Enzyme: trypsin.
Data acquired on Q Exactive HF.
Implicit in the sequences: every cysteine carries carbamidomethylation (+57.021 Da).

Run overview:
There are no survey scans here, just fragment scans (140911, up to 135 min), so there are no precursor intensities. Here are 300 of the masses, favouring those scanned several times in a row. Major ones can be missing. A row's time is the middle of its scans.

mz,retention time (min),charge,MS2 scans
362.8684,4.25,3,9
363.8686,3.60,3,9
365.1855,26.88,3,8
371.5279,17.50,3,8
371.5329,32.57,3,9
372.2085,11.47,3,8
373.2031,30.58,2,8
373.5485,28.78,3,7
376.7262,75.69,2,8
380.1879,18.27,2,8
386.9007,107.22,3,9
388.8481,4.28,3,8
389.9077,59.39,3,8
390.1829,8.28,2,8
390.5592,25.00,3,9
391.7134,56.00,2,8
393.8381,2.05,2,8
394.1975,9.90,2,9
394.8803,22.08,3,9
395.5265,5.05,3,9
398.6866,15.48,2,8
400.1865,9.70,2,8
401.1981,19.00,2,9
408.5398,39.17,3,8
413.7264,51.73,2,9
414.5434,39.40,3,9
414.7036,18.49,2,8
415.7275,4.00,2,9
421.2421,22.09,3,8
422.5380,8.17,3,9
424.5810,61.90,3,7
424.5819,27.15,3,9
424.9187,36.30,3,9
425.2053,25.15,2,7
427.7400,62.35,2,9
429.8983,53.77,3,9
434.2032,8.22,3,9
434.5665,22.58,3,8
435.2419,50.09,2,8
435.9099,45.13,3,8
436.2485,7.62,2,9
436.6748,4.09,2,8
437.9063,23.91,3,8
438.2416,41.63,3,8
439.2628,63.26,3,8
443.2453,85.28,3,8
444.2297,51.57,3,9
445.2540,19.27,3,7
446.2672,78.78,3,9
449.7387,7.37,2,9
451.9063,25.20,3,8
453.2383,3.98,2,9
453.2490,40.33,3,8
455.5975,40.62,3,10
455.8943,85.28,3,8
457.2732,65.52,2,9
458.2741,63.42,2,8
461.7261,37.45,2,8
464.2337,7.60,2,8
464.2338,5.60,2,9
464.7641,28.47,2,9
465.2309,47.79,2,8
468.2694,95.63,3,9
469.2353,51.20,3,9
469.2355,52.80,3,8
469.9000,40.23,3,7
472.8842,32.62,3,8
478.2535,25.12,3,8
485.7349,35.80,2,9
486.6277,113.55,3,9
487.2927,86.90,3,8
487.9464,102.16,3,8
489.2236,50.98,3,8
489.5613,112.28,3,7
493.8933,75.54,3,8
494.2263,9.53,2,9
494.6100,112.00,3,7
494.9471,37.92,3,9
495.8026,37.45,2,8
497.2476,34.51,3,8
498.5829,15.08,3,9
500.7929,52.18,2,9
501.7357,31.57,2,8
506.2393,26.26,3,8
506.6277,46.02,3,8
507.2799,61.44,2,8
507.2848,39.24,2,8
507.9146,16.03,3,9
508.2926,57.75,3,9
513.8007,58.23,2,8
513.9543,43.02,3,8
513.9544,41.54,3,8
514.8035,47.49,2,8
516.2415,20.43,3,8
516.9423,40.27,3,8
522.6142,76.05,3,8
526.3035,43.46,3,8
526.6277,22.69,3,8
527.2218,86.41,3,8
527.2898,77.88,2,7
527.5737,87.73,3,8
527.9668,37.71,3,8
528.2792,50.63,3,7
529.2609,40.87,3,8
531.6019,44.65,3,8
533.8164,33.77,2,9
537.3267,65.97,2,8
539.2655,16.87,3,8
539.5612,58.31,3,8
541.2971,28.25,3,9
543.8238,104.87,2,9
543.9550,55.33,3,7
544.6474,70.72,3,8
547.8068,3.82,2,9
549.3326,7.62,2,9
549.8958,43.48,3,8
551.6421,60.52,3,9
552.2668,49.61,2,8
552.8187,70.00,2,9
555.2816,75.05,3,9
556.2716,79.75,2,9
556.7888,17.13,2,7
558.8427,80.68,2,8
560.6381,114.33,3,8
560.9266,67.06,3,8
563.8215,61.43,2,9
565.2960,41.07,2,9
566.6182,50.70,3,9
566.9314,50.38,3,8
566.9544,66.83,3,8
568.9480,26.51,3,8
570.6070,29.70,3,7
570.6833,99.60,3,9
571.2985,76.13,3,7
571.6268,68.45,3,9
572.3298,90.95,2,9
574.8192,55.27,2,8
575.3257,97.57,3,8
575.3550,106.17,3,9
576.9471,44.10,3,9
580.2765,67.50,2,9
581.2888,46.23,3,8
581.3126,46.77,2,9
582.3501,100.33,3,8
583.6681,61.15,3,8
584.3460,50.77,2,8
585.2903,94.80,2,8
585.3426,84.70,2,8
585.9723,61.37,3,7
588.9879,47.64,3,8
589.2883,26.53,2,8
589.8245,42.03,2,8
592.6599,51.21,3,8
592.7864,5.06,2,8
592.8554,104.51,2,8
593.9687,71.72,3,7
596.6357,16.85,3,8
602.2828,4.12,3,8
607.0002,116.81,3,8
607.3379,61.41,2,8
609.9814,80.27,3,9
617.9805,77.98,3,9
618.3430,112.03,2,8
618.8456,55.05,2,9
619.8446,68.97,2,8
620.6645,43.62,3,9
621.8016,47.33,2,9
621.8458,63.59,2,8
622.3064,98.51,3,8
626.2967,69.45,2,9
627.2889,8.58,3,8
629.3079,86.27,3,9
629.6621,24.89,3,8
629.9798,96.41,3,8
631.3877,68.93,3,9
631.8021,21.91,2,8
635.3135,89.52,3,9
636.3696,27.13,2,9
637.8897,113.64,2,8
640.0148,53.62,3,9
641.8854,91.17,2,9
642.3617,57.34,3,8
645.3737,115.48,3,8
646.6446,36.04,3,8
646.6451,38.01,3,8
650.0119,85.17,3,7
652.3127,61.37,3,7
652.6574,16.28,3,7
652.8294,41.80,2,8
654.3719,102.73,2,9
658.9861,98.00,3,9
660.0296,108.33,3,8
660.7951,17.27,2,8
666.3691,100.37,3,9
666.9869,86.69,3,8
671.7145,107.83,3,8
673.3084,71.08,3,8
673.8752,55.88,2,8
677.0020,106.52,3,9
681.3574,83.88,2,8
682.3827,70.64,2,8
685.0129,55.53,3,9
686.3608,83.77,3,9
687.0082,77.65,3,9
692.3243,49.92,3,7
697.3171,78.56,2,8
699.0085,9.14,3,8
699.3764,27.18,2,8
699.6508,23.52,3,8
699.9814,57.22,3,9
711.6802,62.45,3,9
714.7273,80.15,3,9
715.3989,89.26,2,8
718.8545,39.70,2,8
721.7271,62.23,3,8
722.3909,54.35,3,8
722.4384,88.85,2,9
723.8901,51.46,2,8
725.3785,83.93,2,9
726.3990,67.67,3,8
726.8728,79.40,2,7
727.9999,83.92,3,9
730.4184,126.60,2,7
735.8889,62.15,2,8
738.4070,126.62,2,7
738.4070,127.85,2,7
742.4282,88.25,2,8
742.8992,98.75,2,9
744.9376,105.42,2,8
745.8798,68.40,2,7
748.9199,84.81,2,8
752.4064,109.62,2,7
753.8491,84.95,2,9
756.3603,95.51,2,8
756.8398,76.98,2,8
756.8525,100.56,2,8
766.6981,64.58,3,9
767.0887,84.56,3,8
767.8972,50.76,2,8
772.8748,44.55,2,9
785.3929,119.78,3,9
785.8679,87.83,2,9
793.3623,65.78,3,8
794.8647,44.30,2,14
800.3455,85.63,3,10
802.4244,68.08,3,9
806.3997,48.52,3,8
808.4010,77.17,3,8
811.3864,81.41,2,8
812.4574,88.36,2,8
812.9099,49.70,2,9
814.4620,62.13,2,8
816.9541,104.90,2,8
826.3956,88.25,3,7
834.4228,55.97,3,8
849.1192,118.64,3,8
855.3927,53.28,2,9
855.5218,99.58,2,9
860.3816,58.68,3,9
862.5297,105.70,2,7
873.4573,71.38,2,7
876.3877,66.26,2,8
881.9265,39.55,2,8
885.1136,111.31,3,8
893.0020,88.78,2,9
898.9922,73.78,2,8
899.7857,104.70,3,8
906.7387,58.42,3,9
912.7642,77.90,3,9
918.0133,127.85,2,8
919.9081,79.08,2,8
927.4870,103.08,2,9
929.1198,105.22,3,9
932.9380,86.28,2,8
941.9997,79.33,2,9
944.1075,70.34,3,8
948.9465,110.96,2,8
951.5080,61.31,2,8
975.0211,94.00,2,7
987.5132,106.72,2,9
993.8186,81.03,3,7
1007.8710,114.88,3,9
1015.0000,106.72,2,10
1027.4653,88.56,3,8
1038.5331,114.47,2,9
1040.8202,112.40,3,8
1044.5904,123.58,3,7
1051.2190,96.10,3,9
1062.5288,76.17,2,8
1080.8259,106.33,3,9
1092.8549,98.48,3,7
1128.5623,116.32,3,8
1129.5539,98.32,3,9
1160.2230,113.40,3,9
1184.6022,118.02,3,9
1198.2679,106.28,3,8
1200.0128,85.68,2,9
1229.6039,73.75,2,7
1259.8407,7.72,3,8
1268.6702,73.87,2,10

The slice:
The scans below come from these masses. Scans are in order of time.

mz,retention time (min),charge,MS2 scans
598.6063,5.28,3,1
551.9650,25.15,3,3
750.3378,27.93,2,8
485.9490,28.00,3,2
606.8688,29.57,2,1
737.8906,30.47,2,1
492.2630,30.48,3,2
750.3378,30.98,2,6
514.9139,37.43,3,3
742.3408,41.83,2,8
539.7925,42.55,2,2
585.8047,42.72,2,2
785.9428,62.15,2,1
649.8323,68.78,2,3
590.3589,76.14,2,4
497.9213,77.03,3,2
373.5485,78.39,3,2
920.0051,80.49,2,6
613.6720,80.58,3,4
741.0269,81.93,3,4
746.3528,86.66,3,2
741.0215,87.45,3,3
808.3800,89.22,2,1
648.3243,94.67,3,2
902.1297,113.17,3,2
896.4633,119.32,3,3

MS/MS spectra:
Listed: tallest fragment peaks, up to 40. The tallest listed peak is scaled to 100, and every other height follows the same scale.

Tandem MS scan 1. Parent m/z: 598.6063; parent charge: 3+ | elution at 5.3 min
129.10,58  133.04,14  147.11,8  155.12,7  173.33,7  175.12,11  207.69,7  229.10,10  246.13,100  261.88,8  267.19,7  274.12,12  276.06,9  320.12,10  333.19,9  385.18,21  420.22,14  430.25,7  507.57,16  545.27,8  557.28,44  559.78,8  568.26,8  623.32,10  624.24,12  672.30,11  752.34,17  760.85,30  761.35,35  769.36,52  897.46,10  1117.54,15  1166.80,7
Peak annotations: 133.04 is a1, 175.12 is y1, 246.13 is a2, 274.12 is b2, 276.06 is int. CD, 333.19 is y3, 385.18 is y7++, 420.22 is y4, 507.57 is y13+++, 557.28 is y5, 623.32 is y11++, 672.30 is y6, 752.34 is y7-NH3, 760.85 is y13++, 761.35 is y13++ isotope, 769.36 is y7, 897.46 is y8, 1117.54 is y10
Peptide: CICDKGYKPDHSGTR
Chance of being right: 0.99

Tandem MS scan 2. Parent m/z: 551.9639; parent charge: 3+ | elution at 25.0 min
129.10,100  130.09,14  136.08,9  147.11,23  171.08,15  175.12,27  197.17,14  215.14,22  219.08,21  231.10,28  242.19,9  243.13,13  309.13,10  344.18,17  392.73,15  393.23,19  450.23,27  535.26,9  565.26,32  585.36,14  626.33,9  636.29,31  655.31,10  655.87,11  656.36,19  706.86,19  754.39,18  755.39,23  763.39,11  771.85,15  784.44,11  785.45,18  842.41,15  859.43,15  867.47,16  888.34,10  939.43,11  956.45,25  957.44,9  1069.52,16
Peak annotations: 129.10 is y1-H2O, 130.09 is y1-NH3, 147.11 is y1, 242.19 is b2, 344.18 is int. TE(me)V, 535.26 is y9++, 585.36 is b5, 626.33 is y5, 706.86 is y12++, 754.39 is b13++, 763.39 is y13++, 842.41 is y7, 939.43 is y8-NH3, 956.45 is y8, 1069.52 is y9
Peptide: KLTE(me)VINTDHENVK
Chance of being right: 0.85

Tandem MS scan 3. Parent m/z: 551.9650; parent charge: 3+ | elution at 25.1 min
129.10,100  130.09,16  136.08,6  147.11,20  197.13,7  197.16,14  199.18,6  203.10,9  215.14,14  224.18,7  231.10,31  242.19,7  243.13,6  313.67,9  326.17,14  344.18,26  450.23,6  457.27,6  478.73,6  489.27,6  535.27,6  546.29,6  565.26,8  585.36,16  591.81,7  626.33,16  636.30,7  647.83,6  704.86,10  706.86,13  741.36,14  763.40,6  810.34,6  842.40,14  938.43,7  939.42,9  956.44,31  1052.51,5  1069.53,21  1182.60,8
Same neutral mass and time as scan 2, whose b5, y5, y7, y8, y9, y9++, y12++ and y13++ are here too. So it is probably the same peptide, although on its own this scan gives no match.
Peak annotations: none made
Peptide: no peptide assigned

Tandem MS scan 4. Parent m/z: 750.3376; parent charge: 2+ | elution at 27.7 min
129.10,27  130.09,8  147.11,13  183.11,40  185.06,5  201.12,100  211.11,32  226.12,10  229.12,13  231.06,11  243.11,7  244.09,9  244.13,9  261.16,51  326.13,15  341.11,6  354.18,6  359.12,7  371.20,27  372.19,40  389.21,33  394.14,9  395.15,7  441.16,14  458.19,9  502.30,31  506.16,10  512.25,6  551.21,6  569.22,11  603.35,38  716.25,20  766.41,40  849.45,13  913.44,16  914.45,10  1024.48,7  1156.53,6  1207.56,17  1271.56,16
Peak annotations: 129.10 is y1-H2O, 130.09 is y1-NH3, 147.11 is y1, 201.12 is a2, 211.11 is b2-H2O, 229.12 is b2, 231.06 is int. DD, 243.11 is int. QN, 244.09 is int. DQ, 244.13 is y2-NH3, 261.16 is y2, 326.13 is b3-H2O, 359.12 is int. DDQ, 371.20 is y3-H2O, 372.19 is y3-NH3, 389.21 is y3, 441.16 is b4-H2O, 458.19 is int. VDDQ, 502.30 is y4, 512.25 is y8-H2O++, 569.22 is b5-H2O, 603.35 is y5, 716.25 is b6-H2O, 766.41 is y6, 849.45 is y7-CH4SO, 913.44 is y7, 1024.48 is y8-NH3, 1156.53 is y9, 1207.56 is y10-CH4SO, 1271.56 is y10
Peptide: EVDDQM(ox)YTIQNK
Chance of being right: 0.99

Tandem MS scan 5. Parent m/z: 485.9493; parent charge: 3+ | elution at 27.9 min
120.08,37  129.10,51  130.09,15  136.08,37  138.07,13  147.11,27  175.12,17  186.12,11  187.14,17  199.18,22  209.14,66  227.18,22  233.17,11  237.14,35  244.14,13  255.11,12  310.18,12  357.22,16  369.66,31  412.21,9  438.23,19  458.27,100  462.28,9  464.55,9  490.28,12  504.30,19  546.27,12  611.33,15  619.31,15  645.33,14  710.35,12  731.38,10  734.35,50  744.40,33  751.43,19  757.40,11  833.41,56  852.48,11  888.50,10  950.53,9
Peak annotations: 120.08 is b2-H2O++, 129.10 is y1-H2O, 130.09 is y1-NH3, 136.08 is immonium Y, 147.11 is y1, 310.18 is y2, 438.23 is y4, 490.28 is b4-NH3, 751.43 is y7, 852.48 is y8, 888.50 is b8-NH3
Peptide: QKIHPTSIIAGYK
Chance of being right: 0.90

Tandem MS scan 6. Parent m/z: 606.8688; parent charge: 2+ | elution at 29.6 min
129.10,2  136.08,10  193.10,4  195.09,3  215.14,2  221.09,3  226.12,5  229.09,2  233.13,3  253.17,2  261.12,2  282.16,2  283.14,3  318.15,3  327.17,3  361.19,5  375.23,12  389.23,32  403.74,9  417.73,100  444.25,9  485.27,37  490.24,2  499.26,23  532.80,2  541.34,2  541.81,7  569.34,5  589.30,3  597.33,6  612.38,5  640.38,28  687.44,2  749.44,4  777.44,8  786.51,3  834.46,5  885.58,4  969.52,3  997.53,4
Peak annotations: 129.10 is y1-H2O, 229.09 is b3, 569.34 is y11-H2O++, 687.44 is y6, 786.51 is y7, 885.58 is y8
Peptide: GNGVVVLAVEKK
Chance of being right: 0.70

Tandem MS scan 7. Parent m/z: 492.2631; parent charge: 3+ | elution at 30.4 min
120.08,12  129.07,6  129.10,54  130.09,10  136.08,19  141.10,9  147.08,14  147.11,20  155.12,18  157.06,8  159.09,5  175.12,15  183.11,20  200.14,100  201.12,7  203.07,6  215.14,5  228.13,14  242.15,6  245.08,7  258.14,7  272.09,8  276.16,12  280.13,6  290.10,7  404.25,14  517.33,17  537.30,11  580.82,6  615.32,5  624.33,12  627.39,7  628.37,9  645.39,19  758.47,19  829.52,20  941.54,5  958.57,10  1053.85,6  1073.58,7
Peak annotations: 129.10 is y1-H2O, 130.09 is y1-NH3, 147.11 is y1, 183.11 is int. IS-H2O, 200.14 is a2, 201.12 is int. IS, 203.07 is int. SD, 228.13 is b2, 242.15 is int. LQ, 245.08 is int. DE, 258.14 is y2-H2O, 272.09 is int. SSD-H2O, 276.16 is y2, 290.10 is int. SSD, 404.25 is y3, 517.33 is y4, 537.30 is y9++, 580.82 is y10++, 615.32 is y11-H2O++, 624.33 is y11++, 627.39 is y5-H2O, 628.37 is y5-NH3, 645.39 is y5, 758.47 is y6, 829.52 is y7, 958.57 is y8, 1073.58 is y9
Peptide: NISSDEALQLKEK
Chance of being right: 0.99

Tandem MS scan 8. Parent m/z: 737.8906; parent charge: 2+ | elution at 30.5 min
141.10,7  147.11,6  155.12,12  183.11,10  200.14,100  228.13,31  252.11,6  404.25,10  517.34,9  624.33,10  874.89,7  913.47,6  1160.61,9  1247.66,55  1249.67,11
Same neutral mass as scan 7, in a different charge state and at about the same time. Shared peaks include scan 7's b2, y1, y3, y4 and y11++.
Peak annotations: 147.11 is y1, 200.14 is a2, 228.13 is b2, 404.25 is y3, 517.34 is y4, 624.33 is y11++, 1160.61 is y10, 1247.66 is y11
Peptide: NISSDEALQLKEK
Chance of being right: 0.90

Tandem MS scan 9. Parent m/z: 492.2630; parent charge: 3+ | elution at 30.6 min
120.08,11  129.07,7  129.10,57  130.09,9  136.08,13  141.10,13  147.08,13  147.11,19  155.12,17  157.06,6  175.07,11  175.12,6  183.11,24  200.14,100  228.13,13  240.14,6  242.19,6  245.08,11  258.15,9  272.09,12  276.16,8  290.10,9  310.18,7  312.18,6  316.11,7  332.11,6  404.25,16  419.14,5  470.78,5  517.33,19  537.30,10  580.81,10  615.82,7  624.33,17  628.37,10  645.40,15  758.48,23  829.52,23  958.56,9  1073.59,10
The same precursor as scan 7 and at about the same time. Recurring here: that scan's y5, y6, y7, y8, y9, y9++, y10++ and y11++.
Peak annotations: 129.10 is y1-H2O, 130.09 is y1-NH3, 147.08 is int. SS-CO, 147.11 is y1, 157.06 is int. SS-H2O, 175.07 is int. SS, 200.14 is a2, 228.13 is b2, 242.19 is int. LK, 245.08 is int. DE, 258.15 is y2-H2O, 272.09 is int. SSD-H2O, 276.16 is y2, 290.10 is int. SSD, 316.11 is int. DEA, 332.11 is int. SDE, 404.25 is y3, 419.14 is int. SSDE, 470.78 is y8-H2O++, 517.33 is y4, 537.30 is y9++, 580.81 is y10++, 615.82 is y11-NH3++, 624.33 is y11++, 628.37 is y5-NH3, 645.40 is y5, 758.48 is y6, 829.52 is y7, 958.56 is y8, 1073.59 is y9
Peptide: NISSDEALQLKEK
Chance of being right: 0.99

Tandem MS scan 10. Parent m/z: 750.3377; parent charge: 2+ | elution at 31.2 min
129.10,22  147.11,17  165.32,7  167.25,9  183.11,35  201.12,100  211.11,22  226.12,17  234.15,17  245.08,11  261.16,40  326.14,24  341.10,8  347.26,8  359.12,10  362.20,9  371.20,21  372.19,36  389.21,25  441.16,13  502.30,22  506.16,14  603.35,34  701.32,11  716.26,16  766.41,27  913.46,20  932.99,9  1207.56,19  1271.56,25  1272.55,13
Same precursor as scan 4, but 4 min later. Recurring here: scan 4's y1, y2, y3, y4, y5, y6, y7 and y10.
Peak annotations: 129.10 is y1-H2O, 147.11 is y1, 201.12 is a2, 211.11 is b2-H2O, 261.16 is y2, 326.14 is b3-H2O, 359.12 is int. DDQ, 371.20 is y3-H2O, 372.19 is y3-NH3, 389.21 is y3, 441.16 is b4-H2O, 502.30 is y4, 506.16 is int. DDQM(ox), 603.35 is y5, 716.26 is b6-H2O, 766.41 is y6, 913.46 is y7, 1207.56 is y10-CH4SO, 1271.56 is y10
Peptide: EVDDQM(ox)YTIQNK
Chance of being right: 0.99

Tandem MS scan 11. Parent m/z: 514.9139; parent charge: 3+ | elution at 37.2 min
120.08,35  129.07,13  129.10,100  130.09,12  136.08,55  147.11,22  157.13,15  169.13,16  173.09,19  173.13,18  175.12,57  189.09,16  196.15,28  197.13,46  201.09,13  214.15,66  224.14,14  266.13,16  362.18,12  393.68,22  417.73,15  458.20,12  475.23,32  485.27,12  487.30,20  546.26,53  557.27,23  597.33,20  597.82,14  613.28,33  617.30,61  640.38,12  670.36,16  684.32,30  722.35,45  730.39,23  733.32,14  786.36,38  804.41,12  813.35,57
Peak annotations: 120.08 is immonium F, 175.12 is y1, 266.13 is b2, 458.20 is y4-NH3, 475.23 is y4, 546.26 is y5, 613.28 is b5, 617.30 is y6, 684.32 is b6, 730.39 is y7, 813.35 is b7
Peptide: HQAFEAELAANADR
Chance of being right: 0.99

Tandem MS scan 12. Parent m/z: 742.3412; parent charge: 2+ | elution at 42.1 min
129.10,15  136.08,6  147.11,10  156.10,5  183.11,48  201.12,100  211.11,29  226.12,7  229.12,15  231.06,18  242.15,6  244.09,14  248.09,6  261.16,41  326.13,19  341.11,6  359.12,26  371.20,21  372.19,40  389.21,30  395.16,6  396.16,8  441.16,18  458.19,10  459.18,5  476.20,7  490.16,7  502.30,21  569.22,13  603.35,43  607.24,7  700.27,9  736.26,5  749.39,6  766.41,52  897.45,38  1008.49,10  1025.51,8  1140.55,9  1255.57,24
Compared with scan 4, this peptide measures about 15.99 Da lighter. Recurring here: that scan's b2, y1, y2, y3, y4, y5 and y6. Moved by the same mass: scan 4's y7 to 897.45, y9 to 1140.55, y10 to 1255.57.
Peak annotations: 129.10 is y1-H2O, 136.08 is immonium Y, 147.11 is y1, 201.12 is a2, 211.11 is b2-H2O, 229.12 is b2, 231.06 is int. DD, 242.15 is int. IQ, 244.09 is int. DQ, 261.16 is y2, 326.13 is b3-H2O, 359.12 is int. DDQ, 371.20 is y3-H2O, 372.19 is y3-NH3, 389.21 is y3, 396.16 is int. MYT, 441.16 is b4-H2O, 458.19 is int. VDDQ, 459.18 is b4, 490.16 is int. DDQM, 502.30 is y4, 569.22 is b5-H2O, 603.35 is y5, 700.27 is b6-H2O, 749.39 is y6-NH3, 766.41 is y6, 897.45 is y7, 1008.49 is y8-NH3, 1025.51 is y8, 1140.55 is y9, 1255.57 is y10
Peptide: EVDDQMYTIQNK
Chance of being right: 0.99

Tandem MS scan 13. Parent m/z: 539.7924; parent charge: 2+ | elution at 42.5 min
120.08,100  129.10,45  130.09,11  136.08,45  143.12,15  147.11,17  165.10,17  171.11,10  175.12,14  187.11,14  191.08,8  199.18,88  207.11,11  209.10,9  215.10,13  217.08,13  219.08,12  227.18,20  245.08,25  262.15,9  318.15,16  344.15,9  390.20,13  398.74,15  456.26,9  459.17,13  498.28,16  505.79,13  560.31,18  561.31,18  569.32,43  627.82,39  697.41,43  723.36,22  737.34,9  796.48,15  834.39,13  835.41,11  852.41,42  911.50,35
Peak annotations: 129.10 is y1-H2O, 130.09 is y1-NH3, 136.08 is immonium Y, 147.11 is y1, 199.18 is a2, 227.18 is b2, 390.20 is y3, 560.31 is y5, 723.36 is y6, 834.39 is y7-H2O, 852.41 is y7
Peptide: LLEYGLNEK
Chance of being right: 0.99

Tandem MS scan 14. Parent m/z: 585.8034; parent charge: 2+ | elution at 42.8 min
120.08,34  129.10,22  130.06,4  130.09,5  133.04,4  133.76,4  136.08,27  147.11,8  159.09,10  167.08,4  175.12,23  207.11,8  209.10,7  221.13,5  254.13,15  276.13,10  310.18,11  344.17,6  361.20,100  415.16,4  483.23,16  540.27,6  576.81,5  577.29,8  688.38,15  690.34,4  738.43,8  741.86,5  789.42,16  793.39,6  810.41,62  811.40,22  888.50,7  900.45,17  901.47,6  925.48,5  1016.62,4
Peak annotations: 159.09 is immonium W, 175.12 is y1, 254.13 is b2-NH3, 344.17 is y2-NH3, 361.20 is y2, 483.23 is b4, 540.27 is int. PDLVD, 576.81 is precursor-H2O++, 577.29 is precursor-NH3++, 688.38 is y5, 793.39 is b7-NH3, 810.41 is b7, 900.45 is y7
Peptide: NRPDLVDWR
Chance of being right: 0.98

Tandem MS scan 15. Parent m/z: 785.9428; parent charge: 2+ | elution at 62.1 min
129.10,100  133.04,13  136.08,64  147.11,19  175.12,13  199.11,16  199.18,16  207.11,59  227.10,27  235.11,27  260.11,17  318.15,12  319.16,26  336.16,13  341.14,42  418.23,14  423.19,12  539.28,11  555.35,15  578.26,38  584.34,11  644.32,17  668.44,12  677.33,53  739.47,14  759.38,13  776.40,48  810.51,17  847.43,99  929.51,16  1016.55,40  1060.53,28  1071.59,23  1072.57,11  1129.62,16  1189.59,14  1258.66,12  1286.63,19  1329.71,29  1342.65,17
Peak annotations: 175.12 is y1, 555.35 is b5, 929.51 is y8, 1016.55 is y9, 1129.62 is y10, 1258.66 is y11, 1329.71 is y12
Peptide: KLAELSGIEVDQIR
Chance of being right: 0.90

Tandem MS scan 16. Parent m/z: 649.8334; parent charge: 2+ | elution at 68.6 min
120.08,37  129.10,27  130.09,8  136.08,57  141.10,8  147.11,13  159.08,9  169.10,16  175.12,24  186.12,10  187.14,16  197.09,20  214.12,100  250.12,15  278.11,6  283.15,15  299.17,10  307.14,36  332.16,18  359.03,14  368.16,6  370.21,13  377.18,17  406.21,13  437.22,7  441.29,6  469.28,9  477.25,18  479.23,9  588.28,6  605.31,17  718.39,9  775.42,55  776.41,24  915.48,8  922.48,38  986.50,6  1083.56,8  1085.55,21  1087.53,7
Peak annotations: 120.08 is immonium F, 129.10 is y1-H2O, 130.09 is y1-NH3, 136.08 is immonium Y, 147.11 is y1, 186.12 is a2, 197.09 is b2-NH3, 214.12 is b2, 250.12 is int. NY-CO, 278.11 is int. NY, 299.17 is int. GLQ, 307.14 is y2, 368.16 is int. YFG, 370.21 is int. GLQA, 377.18 is b3, 406.21 is y3, 477.25 is y4, 588.28 is y5-NH3, 605.31 is y5, 718.39 is y6, 775.42 is y7, 922.48 is y8, 1085.55 is y9
Peptide: VNYFGLQAVCK
Chance of being right: 0.99

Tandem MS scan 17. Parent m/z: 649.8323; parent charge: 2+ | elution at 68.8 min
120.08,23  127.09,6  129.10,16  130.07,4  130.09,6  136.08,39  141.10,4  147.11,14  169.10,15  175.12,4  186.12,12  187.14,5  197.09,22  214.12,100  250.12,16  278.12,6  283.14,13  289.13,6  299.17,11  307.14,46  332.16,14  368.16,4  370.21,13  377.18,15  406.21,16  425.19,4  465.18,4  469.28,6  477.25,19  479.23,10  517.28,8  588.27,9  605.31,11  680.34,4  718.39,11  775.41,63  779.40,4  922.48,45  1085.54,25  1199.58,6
Same precursor as scan 16 and at about the same time. The peaks in common include that scan's y2, y3, y4, y5, y6, y7, y8 and y9.
Peak annotations: 120.08 is immonium F, 129.10 is y1-H2O, 130.09 is y1-NH3, 136.08 is immonium Y, 147.11 is y1, 186.12 is a2, 197.09 is b2-NH3, 214.12 is b2, 250.12 is int. NY-CO, 278.12 is int. NY, 289.13 is y2-H2O, 299.17 is int. GLQ, 307.14 is y2, 368.16 is int. YFG, 370.21 is int. GLQA, 377.18 is b3, 406.21 is y3, 477.25 is y4, 588.27 is y5-NH3, 605.31 is y5, 718.39 is y6, 775.41 is y7, 922.48 is y8, 1085.54 is y9, 1199.58 is y10
Peptide: VNYFGLQAVCK
Chance of being right: 0.99

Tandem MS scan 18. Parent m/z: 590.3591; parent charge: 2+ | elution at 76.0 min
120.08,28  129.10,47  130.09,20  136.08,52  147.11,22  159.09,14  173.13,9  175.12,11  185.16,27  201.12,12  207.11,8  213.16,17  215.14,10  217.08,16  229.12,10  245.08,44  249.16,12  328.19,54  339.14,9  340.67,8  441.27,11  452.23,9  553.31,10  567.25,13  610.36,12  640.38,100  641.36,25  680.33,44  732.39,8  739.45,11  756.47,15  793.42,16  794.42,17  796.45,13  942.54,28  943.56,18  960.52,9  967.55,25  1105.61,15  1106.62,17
Peak annotations: 175.12 is y1, 185.16 is a2, 213.16 is b2, 328.19 is b3, 441.27 is b4, 640.38 is y6, 739.45 is y7, 967.55 is y9
Peptide: LVDLVPPTGLR
Chance of being right: 0.99

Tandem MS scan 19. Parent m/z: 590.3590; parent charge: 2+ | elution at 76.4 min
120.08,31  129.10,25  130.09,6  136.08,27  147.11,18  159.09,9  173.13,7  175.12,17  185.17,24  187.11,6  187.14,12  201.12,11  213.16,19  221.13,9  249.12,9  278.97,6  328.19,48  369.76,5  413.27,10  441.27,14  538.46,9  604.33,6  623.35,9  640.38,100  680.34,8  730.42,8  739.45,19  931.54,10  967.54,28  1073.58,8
The same precursor as scan 18 and at about the same time. Shared peaks include that scan's b2, b3, b4, y1, y6 and y7.
Peak annotations: 175.12 is y1, 185.17 is a2, 213.16 is b2, 328.19 is b3, 413.27 is a4, 441.27 is b4, 623.35 is y6-NH3, 640.38 is y6, 739.45 is y7
Peptide: LVDLVPPTGLR
Chance of being right: 0.99

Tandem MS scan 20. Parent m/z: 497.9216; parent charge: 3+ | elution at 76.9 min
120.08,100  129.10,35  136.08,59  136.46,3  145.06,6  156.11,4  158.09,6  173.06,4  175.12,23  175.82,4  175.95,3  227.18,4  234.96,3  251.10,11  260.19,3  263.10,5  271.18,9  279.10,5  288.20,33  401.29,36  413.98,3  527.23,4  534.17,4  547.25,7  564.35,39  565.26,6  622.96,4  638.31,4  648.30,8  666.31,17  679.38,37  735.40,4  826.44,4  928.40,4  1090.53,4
Peak annotations: 120.08 is immonium F, 136.08 is immonium Y, 145.06 is a2, 158.09 is y1-NH3, 173.06 is b2, 175.12 is y1, 227.18 is int. IL, 251.10 is int. DY-CO, 263.10 is int. FD, 271.18 is y2-NH3, 279.10 is int. DY, 288.20 is y2, 401.29 is y3, 547.25 is b5-H2O, 564.35 is y4, 565.26 is b5, 648.30 is b6-H2O, 666.31 is b6, 679.38 is y5, 826.44 is y6, 928.40 is b8
Peptide: DGTKYTFDYILR
Chance of being right: 0.99

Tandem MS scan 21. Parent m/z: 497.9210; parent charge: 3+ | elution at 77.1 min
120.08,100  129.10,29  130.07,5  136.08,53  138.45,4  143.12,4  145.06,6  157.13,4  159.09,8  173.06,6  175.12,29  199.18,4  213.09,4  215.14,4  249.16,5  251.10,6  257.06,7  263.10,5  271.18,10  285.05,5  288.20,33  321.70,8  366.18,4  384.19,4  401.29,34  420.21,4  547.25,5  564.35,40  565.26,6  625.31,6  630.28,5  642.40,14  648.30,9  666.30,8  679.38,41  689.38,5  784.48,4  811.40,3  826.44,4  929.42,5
The same precursor as scan 20 and at about the same time. The peaks in common include that scan's b5, b6, y1, y2, y3, y4, y5 and y6.
Peak annotations: 120.08 is immonium F, 136.08 is immonium Y, 145.06 is a2, 173.06 is b2, 175.12 is y1, 263.10 is int. FD, 271.18 is y2-NH3, 288.20 is y2, 384.19 is b4-H2O, 401.29 is y3, 547.25 is b5-H2O, 564.35 is y4, 565.26 is b5, 648.30 is b6-H2O, 666.30 is b6, 679.38 is y5, 826.44 is y6
Peptide: DGTKYTFDYILR
Chance of being right: 0.99

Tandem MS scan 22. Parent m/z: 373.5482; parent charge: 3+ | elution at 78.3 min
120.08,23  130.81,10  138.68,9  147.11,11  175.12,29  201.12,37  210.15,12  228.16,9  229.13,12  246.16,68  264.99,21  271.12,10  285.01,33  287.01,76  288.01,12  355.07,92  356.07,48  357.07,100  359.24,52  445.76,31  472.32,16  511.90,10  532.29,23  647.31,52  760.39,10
Peak annotations: 120.08 is immonium F, 175.12 is y1, 201.12 is a2, 229.13 is y2-NH3, 246.16 is y2, 359.24 is y3, 445.76 is y7++, 472.32 is y4, 532.29 is b4, 647.31 is b5, 760.39 is b6
Peptide: DIRFDLLAR
Chance of being right: 0.99

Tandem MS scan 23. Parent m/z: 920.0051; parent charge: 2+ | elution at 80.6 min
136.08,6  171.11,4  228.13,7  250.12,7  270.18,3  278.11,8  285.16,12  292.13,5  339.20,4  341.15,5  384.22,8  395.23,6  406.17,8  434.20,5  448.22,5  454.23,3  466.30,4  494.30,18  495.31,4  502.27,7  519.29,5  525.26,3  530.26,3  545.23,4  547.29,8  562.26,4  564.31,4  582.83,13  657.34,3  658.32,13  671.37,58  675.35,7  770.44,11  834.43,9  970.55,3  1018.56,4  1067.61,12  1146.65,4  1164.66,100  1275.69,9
Peak annotations: 136.08 is immonium Y, 171.11 is int. GI, 228.13 is int. IN, 250.12 is int. NY-CO, 270.18 is b3, 278.11 is int. NY, 285.16 is int. GIN, 292.13 is int. YQ, 341.15 is int. PGAD, 384.22 is b4, 395.23 is int. PPTV, 406.17 is int. NYQ, 448.22 is int. GINY, 454.23 is int. PGADL, 494.30 is int. PPTVV, 519.29 is a5, 530.26 is b5-NH3, 547.29 is b5, 582.83 is y12++, 657.34 is b6-H2O, 658.32 is b6-NH3, 671.37 is y7, 675.35 is b6, 770.44 is y8, 970.55 is y10, 1067.61 is y11, 1146.65 is y12-H2O, 1164.66 is y12, 1275.69 is y13-NH3
Peptide: VGINYQPPTVVPGADLAK
Chance of being right: 0.90

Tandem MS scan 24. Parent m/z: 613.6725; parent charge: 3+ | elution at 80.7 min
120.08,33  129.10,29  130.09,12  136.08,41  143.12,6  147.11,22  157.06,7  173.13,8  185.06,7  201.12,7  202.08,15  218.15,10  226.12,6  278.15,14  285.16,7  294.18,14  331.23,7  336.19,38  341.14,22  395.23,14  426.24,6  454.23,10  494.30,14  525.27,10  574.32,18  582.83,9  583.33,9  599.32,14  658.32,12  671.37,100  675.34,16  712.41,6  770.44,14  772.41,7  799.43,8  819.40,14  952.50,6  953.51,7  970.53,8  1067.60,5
The same neutral mass as scan 23, at another charge and at about the same time. The peaks in common include scan 23's b6, y7, y8, y11 and y12++.
Peak annotations: 129.10 is a2, 130.09 is y1-NH3, 136.08 is immonium Y, 147.11 is y1, 201.12 is y2-NH3, 218.15 is y2, 226.12 is int. QP, 331.23 is y3, 336.19 is y7++, 341.14 is int. PGAD, 395.23 is int. PPTV, 454.23 is int. PGADL, 494.30 is int. PPTVV, 574.32 is y6, 582.83 is y12++, 583.33 is y12++ isotope, 658.32 is b6-NH3, 671.37 is y7, 675.34 is b6, 770.44 is y8, 772.41 is b7, 952.50 is b9-H2O, 1067.60 is y11
Peptide: VGINYQPPTVVPGADLAK
Chance of being right: 0.90

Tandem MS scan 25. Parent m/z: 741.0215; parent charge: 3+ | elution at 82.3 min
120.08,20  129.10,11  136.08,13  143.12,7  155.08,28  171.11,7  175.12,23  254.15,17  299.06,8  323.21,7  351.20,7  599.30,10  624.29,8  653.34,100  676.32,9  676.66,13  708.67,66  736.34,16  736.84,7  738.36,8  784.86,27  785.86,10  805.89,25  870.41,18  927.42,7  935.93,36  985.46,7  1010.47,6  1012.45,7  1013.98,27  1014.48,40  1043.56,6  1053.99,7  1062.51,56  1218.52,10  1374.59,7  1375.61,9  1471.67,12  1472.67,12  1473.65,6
Peak annotations: 120.08 is immonium F, 155.08 is int. PG, 175.12 is y1, 254.15 is int. PGV, 323.21 is a4, 351.20 is b4, 599.30 is y10++, 653.34 is y5, 676.32 is y17+++, 708.67 is y18+++, 784.86 is b14++, 805.89 is y13++, 870.41 is y14++, 927.42 is y15-NH3++, 935.93 is y15++, 985.46 is y16++, 1013.98 is y17++, 1014.48 is y17++ isotope, 1053.99 is y18-NH3++, 1062.51 is y18++
Peptide: PPGVMEHFETATRDPSFFR
Chance of being right: 0.99

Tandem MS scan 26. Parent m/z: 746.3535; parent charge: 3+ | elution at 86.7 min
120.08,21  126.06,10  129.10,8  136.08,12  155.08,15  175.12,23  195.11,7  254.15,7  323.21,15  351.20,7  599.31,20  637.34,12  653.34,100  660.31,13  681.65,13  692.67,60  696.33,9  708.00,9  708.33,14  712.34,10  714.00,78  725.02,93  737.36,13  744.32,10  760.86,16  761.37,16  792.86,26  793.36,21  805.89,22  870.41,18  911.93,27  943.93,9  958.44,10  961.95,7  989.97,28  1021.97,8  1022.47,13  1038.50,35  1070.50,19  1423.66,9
Relative to scan 25, the neutral mass is about 16.00 Da heavier. Shared peaks include that scan's b4, y1, y5, y10++, y13++ and y14++. Shifted by that mass, divided by the ion's charge: that scan's b14++ to 792.86, y15++ to 943.93, y17++ to 1021.97, y17+++ to 681.65, y18++ to 1070.50.
Peak annotations: 120.08 is immonium F, 175.12 is y1, 195.11 is b2, 254.15 is int. PGV, 323.21 is a4, 351.20 is b4, 599.31 is y10++, 653.34 is y5, 681.65 is y17+++, 714.00 is y18+++, 725.02 is precursor-CH4SO+++, 737.36 is y12++, 792.86 is b14++, 805.89 is y13++, 870.41 is y14++, 911.93 is y15-CH4SO++, 943.93 is y15++, 958.44 is b17++, 989.97 is y17-CH4SO++, 1021.97 is y17++, 1022.47 is y17++ isotope, 1038.50 is y18-CH4SO++, 1070.50 is y18++
Peptide: PPGVM(ox)EHFETATRDPSFFR
Chance of being right: 0.99

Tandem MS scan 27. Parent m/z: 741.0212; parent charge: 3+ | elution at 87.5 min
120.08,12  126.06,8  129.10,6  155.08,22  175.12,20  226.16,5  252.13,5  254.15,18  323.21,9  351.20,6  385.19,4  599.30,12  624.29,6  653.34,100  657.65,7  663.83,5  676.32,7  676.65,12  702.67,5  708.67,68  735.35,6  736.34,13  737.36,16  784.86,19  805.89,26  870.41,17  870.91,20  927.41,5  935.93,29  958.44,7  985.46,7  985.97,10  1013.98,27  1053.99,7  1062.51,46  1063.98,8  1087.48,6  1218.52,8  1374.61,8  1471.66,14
The same precursor as scan 25, but 5 min later. Recurring here: that scan's y13++, y14++, y15++, y16++, y17++, y17+++, y18++ and y18+++.
Peak annotations: 120.08 is immonium F, 155.08 is int. PG, 175.12 is y1, 252.13 is b3, 254.15 is int. PGV, 323.21 is a4, 351.20 is b4, 385.19 is int. PGVM, 599.30 is y10++, 653.34 is y5, 663.83 is y11++, 676.32 is y17+++, 676.65 is y17+++ isotope, 708.67 is y18+++, 735.35 is precursor-NH3+++, 737.36 is y12++, 784.86 is b14++, 805.89 is y13++, 870.41 is y14++, 870.91 is y14++ isotope, 927.41 is y15-NH3++, 935.93 is y15++, 985.46 is y16++, 985.97 is y16++ isotope, 1013.98 is y17++, 1053.99 is y18-NH3++, 1062.51 is y18++
Peptide: PPGVMEHFETATRDPSFFR
Chance of being right: 0.99

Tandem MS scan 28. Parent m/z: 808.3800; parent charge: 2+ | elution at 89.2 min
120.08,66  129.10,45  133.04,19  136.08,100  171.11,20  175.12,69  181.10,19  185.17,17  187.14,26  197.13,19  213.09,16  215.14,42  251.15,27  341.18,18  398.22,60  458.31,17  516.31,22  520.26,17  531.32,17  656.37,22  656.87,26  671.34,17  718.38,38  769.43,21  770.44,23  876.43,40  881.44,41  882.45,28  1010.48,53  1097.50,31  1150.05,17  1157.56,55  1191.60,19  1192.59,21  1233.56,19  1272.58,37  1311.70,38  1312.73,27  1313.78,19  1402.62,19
Peak annotations: 120.08 is immonium F, 136.08 is immonium Y, 175.12 is y1, 187.14 is a2, 197.13 is b2-H2O, 215.14 is b2, 516.31 is y4, 718.38 is y6, 881.44 is y7, 1010.48 is y8, 1157.56 is y9, 1272.58 is y10
Peptide: LTEDFEYSDILDR
Chance of being right: 0.99

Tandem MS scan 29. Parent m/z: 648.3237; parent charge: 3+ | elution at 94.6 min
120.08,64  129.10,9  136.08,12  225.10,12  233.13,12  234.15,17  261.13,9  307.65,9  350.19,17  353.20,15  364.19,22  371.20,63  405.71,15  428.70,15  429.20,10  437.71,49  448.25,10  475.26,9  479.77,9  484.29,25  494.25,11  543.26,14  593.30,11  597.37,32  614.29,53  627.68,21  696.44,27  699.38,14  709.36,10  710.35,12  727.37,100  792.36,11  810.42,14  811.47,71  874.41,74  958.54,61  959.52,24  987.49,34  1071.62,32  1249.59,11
Peak annotations: 120.08 is immonium F, 129.10 is y1-H2O, 233.13 is int. LM(ox)-CO, 234.15 is y2, 261.13 is int. LM(ox), 307.65 is b5++, 364.19 is b6++, 428.70 is b7-H2O++, 429.20 is b7-NH3++, 437.71 is b7++, 475.26 is int. LFDV, 494.25 is b8++, 543.26 is b4, 593.30 is y5, 614.29 is b5, 699.38 is a6, 709.36 is b6-H2O, 710.35 is b6-NH3, 727.37 is b6, 874.41 is b7, 987.49 is b8, 1249.59 is b10
Peptide: QREEALM(ox)LFDVLMN(deam)SK picked at isotope +2
Chance of being right: 0.70

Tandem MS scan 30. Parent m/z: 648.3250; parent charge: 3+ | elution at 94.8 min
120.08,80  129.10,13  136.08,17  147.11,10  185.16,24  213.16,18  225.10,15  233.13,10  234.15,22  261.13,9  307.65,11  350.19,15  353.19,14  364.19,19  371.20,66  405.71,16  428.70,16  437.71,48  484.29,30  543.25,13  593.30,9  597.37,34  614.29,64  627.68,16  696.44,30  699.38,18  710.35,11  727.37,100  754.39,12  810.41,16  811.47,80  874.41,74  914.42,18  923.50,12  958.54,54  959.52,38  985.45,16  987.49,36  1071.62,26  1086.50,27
Peak annotations: 120.08 is immonium F, 129.10 is y1-H2O, 147.11 is y1, 185.16 is int. VL-CO, 213.16 is int. VL, 233.13 is int. LM(ox)-CO, 234.15 is y2, 261.13 is int. LM(ox), 307.65 is b5++, 364.19 is b6++, 428.70 is b7-H2O++, 437.71 is b7++, 543.25 is b4, 593.30 is y5, 614.29 is b5, 699.38 is a6, 710.35 is b6-NH3, 727.37 is b6, 810.41 is b7-CH4SO, 874.41 is b7, 923.50 is b8-CH4SO, 987.49 is b8
Peptide: QREEALM(ox)LFDVLMN(deam)SK picked at isotope +2
Chance of being right: 0.65

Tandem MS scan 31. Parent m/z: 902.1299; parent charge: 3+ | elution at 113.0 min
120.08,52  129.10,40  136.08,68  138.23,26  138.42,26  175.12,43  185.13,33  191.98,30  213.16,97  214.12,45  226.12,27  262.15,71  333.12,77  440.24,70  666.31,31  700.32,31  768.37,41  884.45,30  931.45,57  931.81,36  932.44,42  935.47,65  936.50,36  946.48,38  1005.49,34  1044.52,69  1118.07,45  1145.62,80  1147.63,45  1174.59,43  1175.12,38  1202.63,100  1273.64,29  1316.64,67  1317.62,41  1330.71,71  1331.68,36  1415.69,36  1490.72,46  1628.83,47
Peak annotations: 120.08 is immonium F, 136.08 is immonium Y, 175.12 is y1, 214.12 is int. VGG, 333.12 is b3, 440.24 is y4, 768.37 is y7, 931.45 is y8, 1044.52 is y9, 1316.64 is y12, 1415.69 is y13, 1628.83 is y16
Peptide: M(ox)GQLGFGVAVVGGVVNSALYNVDAGHR picked at isotope +1
Chance of being right: 0.90

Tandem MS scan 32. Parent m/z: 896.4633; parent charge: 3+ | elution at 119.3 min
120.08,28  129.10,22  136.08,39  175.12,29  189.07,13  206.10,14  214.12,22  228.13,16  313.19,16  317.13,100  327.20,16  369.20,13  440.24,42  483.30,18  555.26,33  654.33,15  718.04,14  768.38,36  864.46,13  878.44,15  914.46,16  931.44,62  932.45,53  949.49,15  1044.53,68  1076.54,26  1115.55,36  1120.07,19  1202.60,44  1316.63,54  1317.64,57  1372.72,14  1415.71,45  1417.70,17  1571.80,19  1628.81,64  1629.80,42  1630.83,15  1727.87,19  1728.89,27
Peak annotations: 120.08 is immonium F, 136.08 is immonium Y, 175.12 is y1, 189.07 is b2, 214.12 is int. VN, 228.13 is int. GVA, 313.19 is int. VVN, 317.13 is b3, 327.20 is int. GVAV, 369.20 is y3, 440.24 is y4, 555.26 is y5, 654.33 is y6, 768.38 is y7, 864.46 is y17++, 931.44 is y8, 949.49 is y19++, 1044.53 is y9, 1115.55 is y10, 1202.60 is y11, 1316.63 is y12, 1317.64 is y12 isotope, 1415.71 is y13, 1571.80 is y15, 1628.81 is y16, 1727.87 is y17, 1728.89 is y17 isotope
Peptide: MGQLGFGVAVVGGVVNSALYNVDAGHR
Chance of being right: 0.99

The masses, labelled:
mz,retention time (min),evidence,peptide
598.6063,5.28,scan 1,CICDKGYKPDHSGTR
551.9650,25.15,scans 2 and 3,KLTE(me)VINTDHENVK
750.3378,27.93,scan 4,EVDDQM(ox)YTIQNK
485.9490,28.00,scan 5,QKIHPTSIIAGYK
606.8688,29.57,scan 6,GNGVVVLAVEKK (uncertain)
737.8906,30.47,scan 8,NISSDEALQLKEK
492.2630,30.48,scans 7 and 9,NISSDEALQLKEK
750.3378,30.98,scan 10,EVDDQM(ox)YTIQNK
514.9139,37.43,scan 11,HQAFEAELAANADR
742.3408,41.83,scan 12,EVDDQMYTIQNK
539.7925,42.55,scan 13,LLEYGLNEK
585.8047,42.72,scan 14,NRPDLVDWR
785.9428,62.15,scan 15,KLAELSGIEVDQIR
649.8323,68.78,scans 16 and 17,VNYFGLQAVCK
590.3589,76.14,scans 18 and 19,LVDLVPPTGLR
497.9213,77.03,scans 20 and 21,DGTKYTFDYILR
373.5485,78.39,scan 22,DIRFDLLAR
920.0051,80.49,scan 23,VGINYQPPTVVPGADLAK
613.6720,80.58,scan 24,VGINYQPPTVVPGADLAK
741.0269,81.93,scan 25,PPGVMEHFETATRDPSFFR
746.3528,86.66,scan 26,PPGVM(ox)EHFETATRDPSFFR
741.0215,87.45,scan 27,PPGVMEHFETATRDPSFFR
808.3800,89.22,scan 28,LTEDFEYSDILDR
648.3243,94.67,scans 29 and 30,QREEALM(ox)LFDVLMN(deam)SK picked at isotope +2 (uncertain)
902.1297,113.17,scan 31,M(ox)GQLGFGVAVVGGVVNSALYNVDAGHR picked at isotope +1
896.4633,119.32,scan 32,MGQLGFGVAVVGGVVNSALYNVDAGHR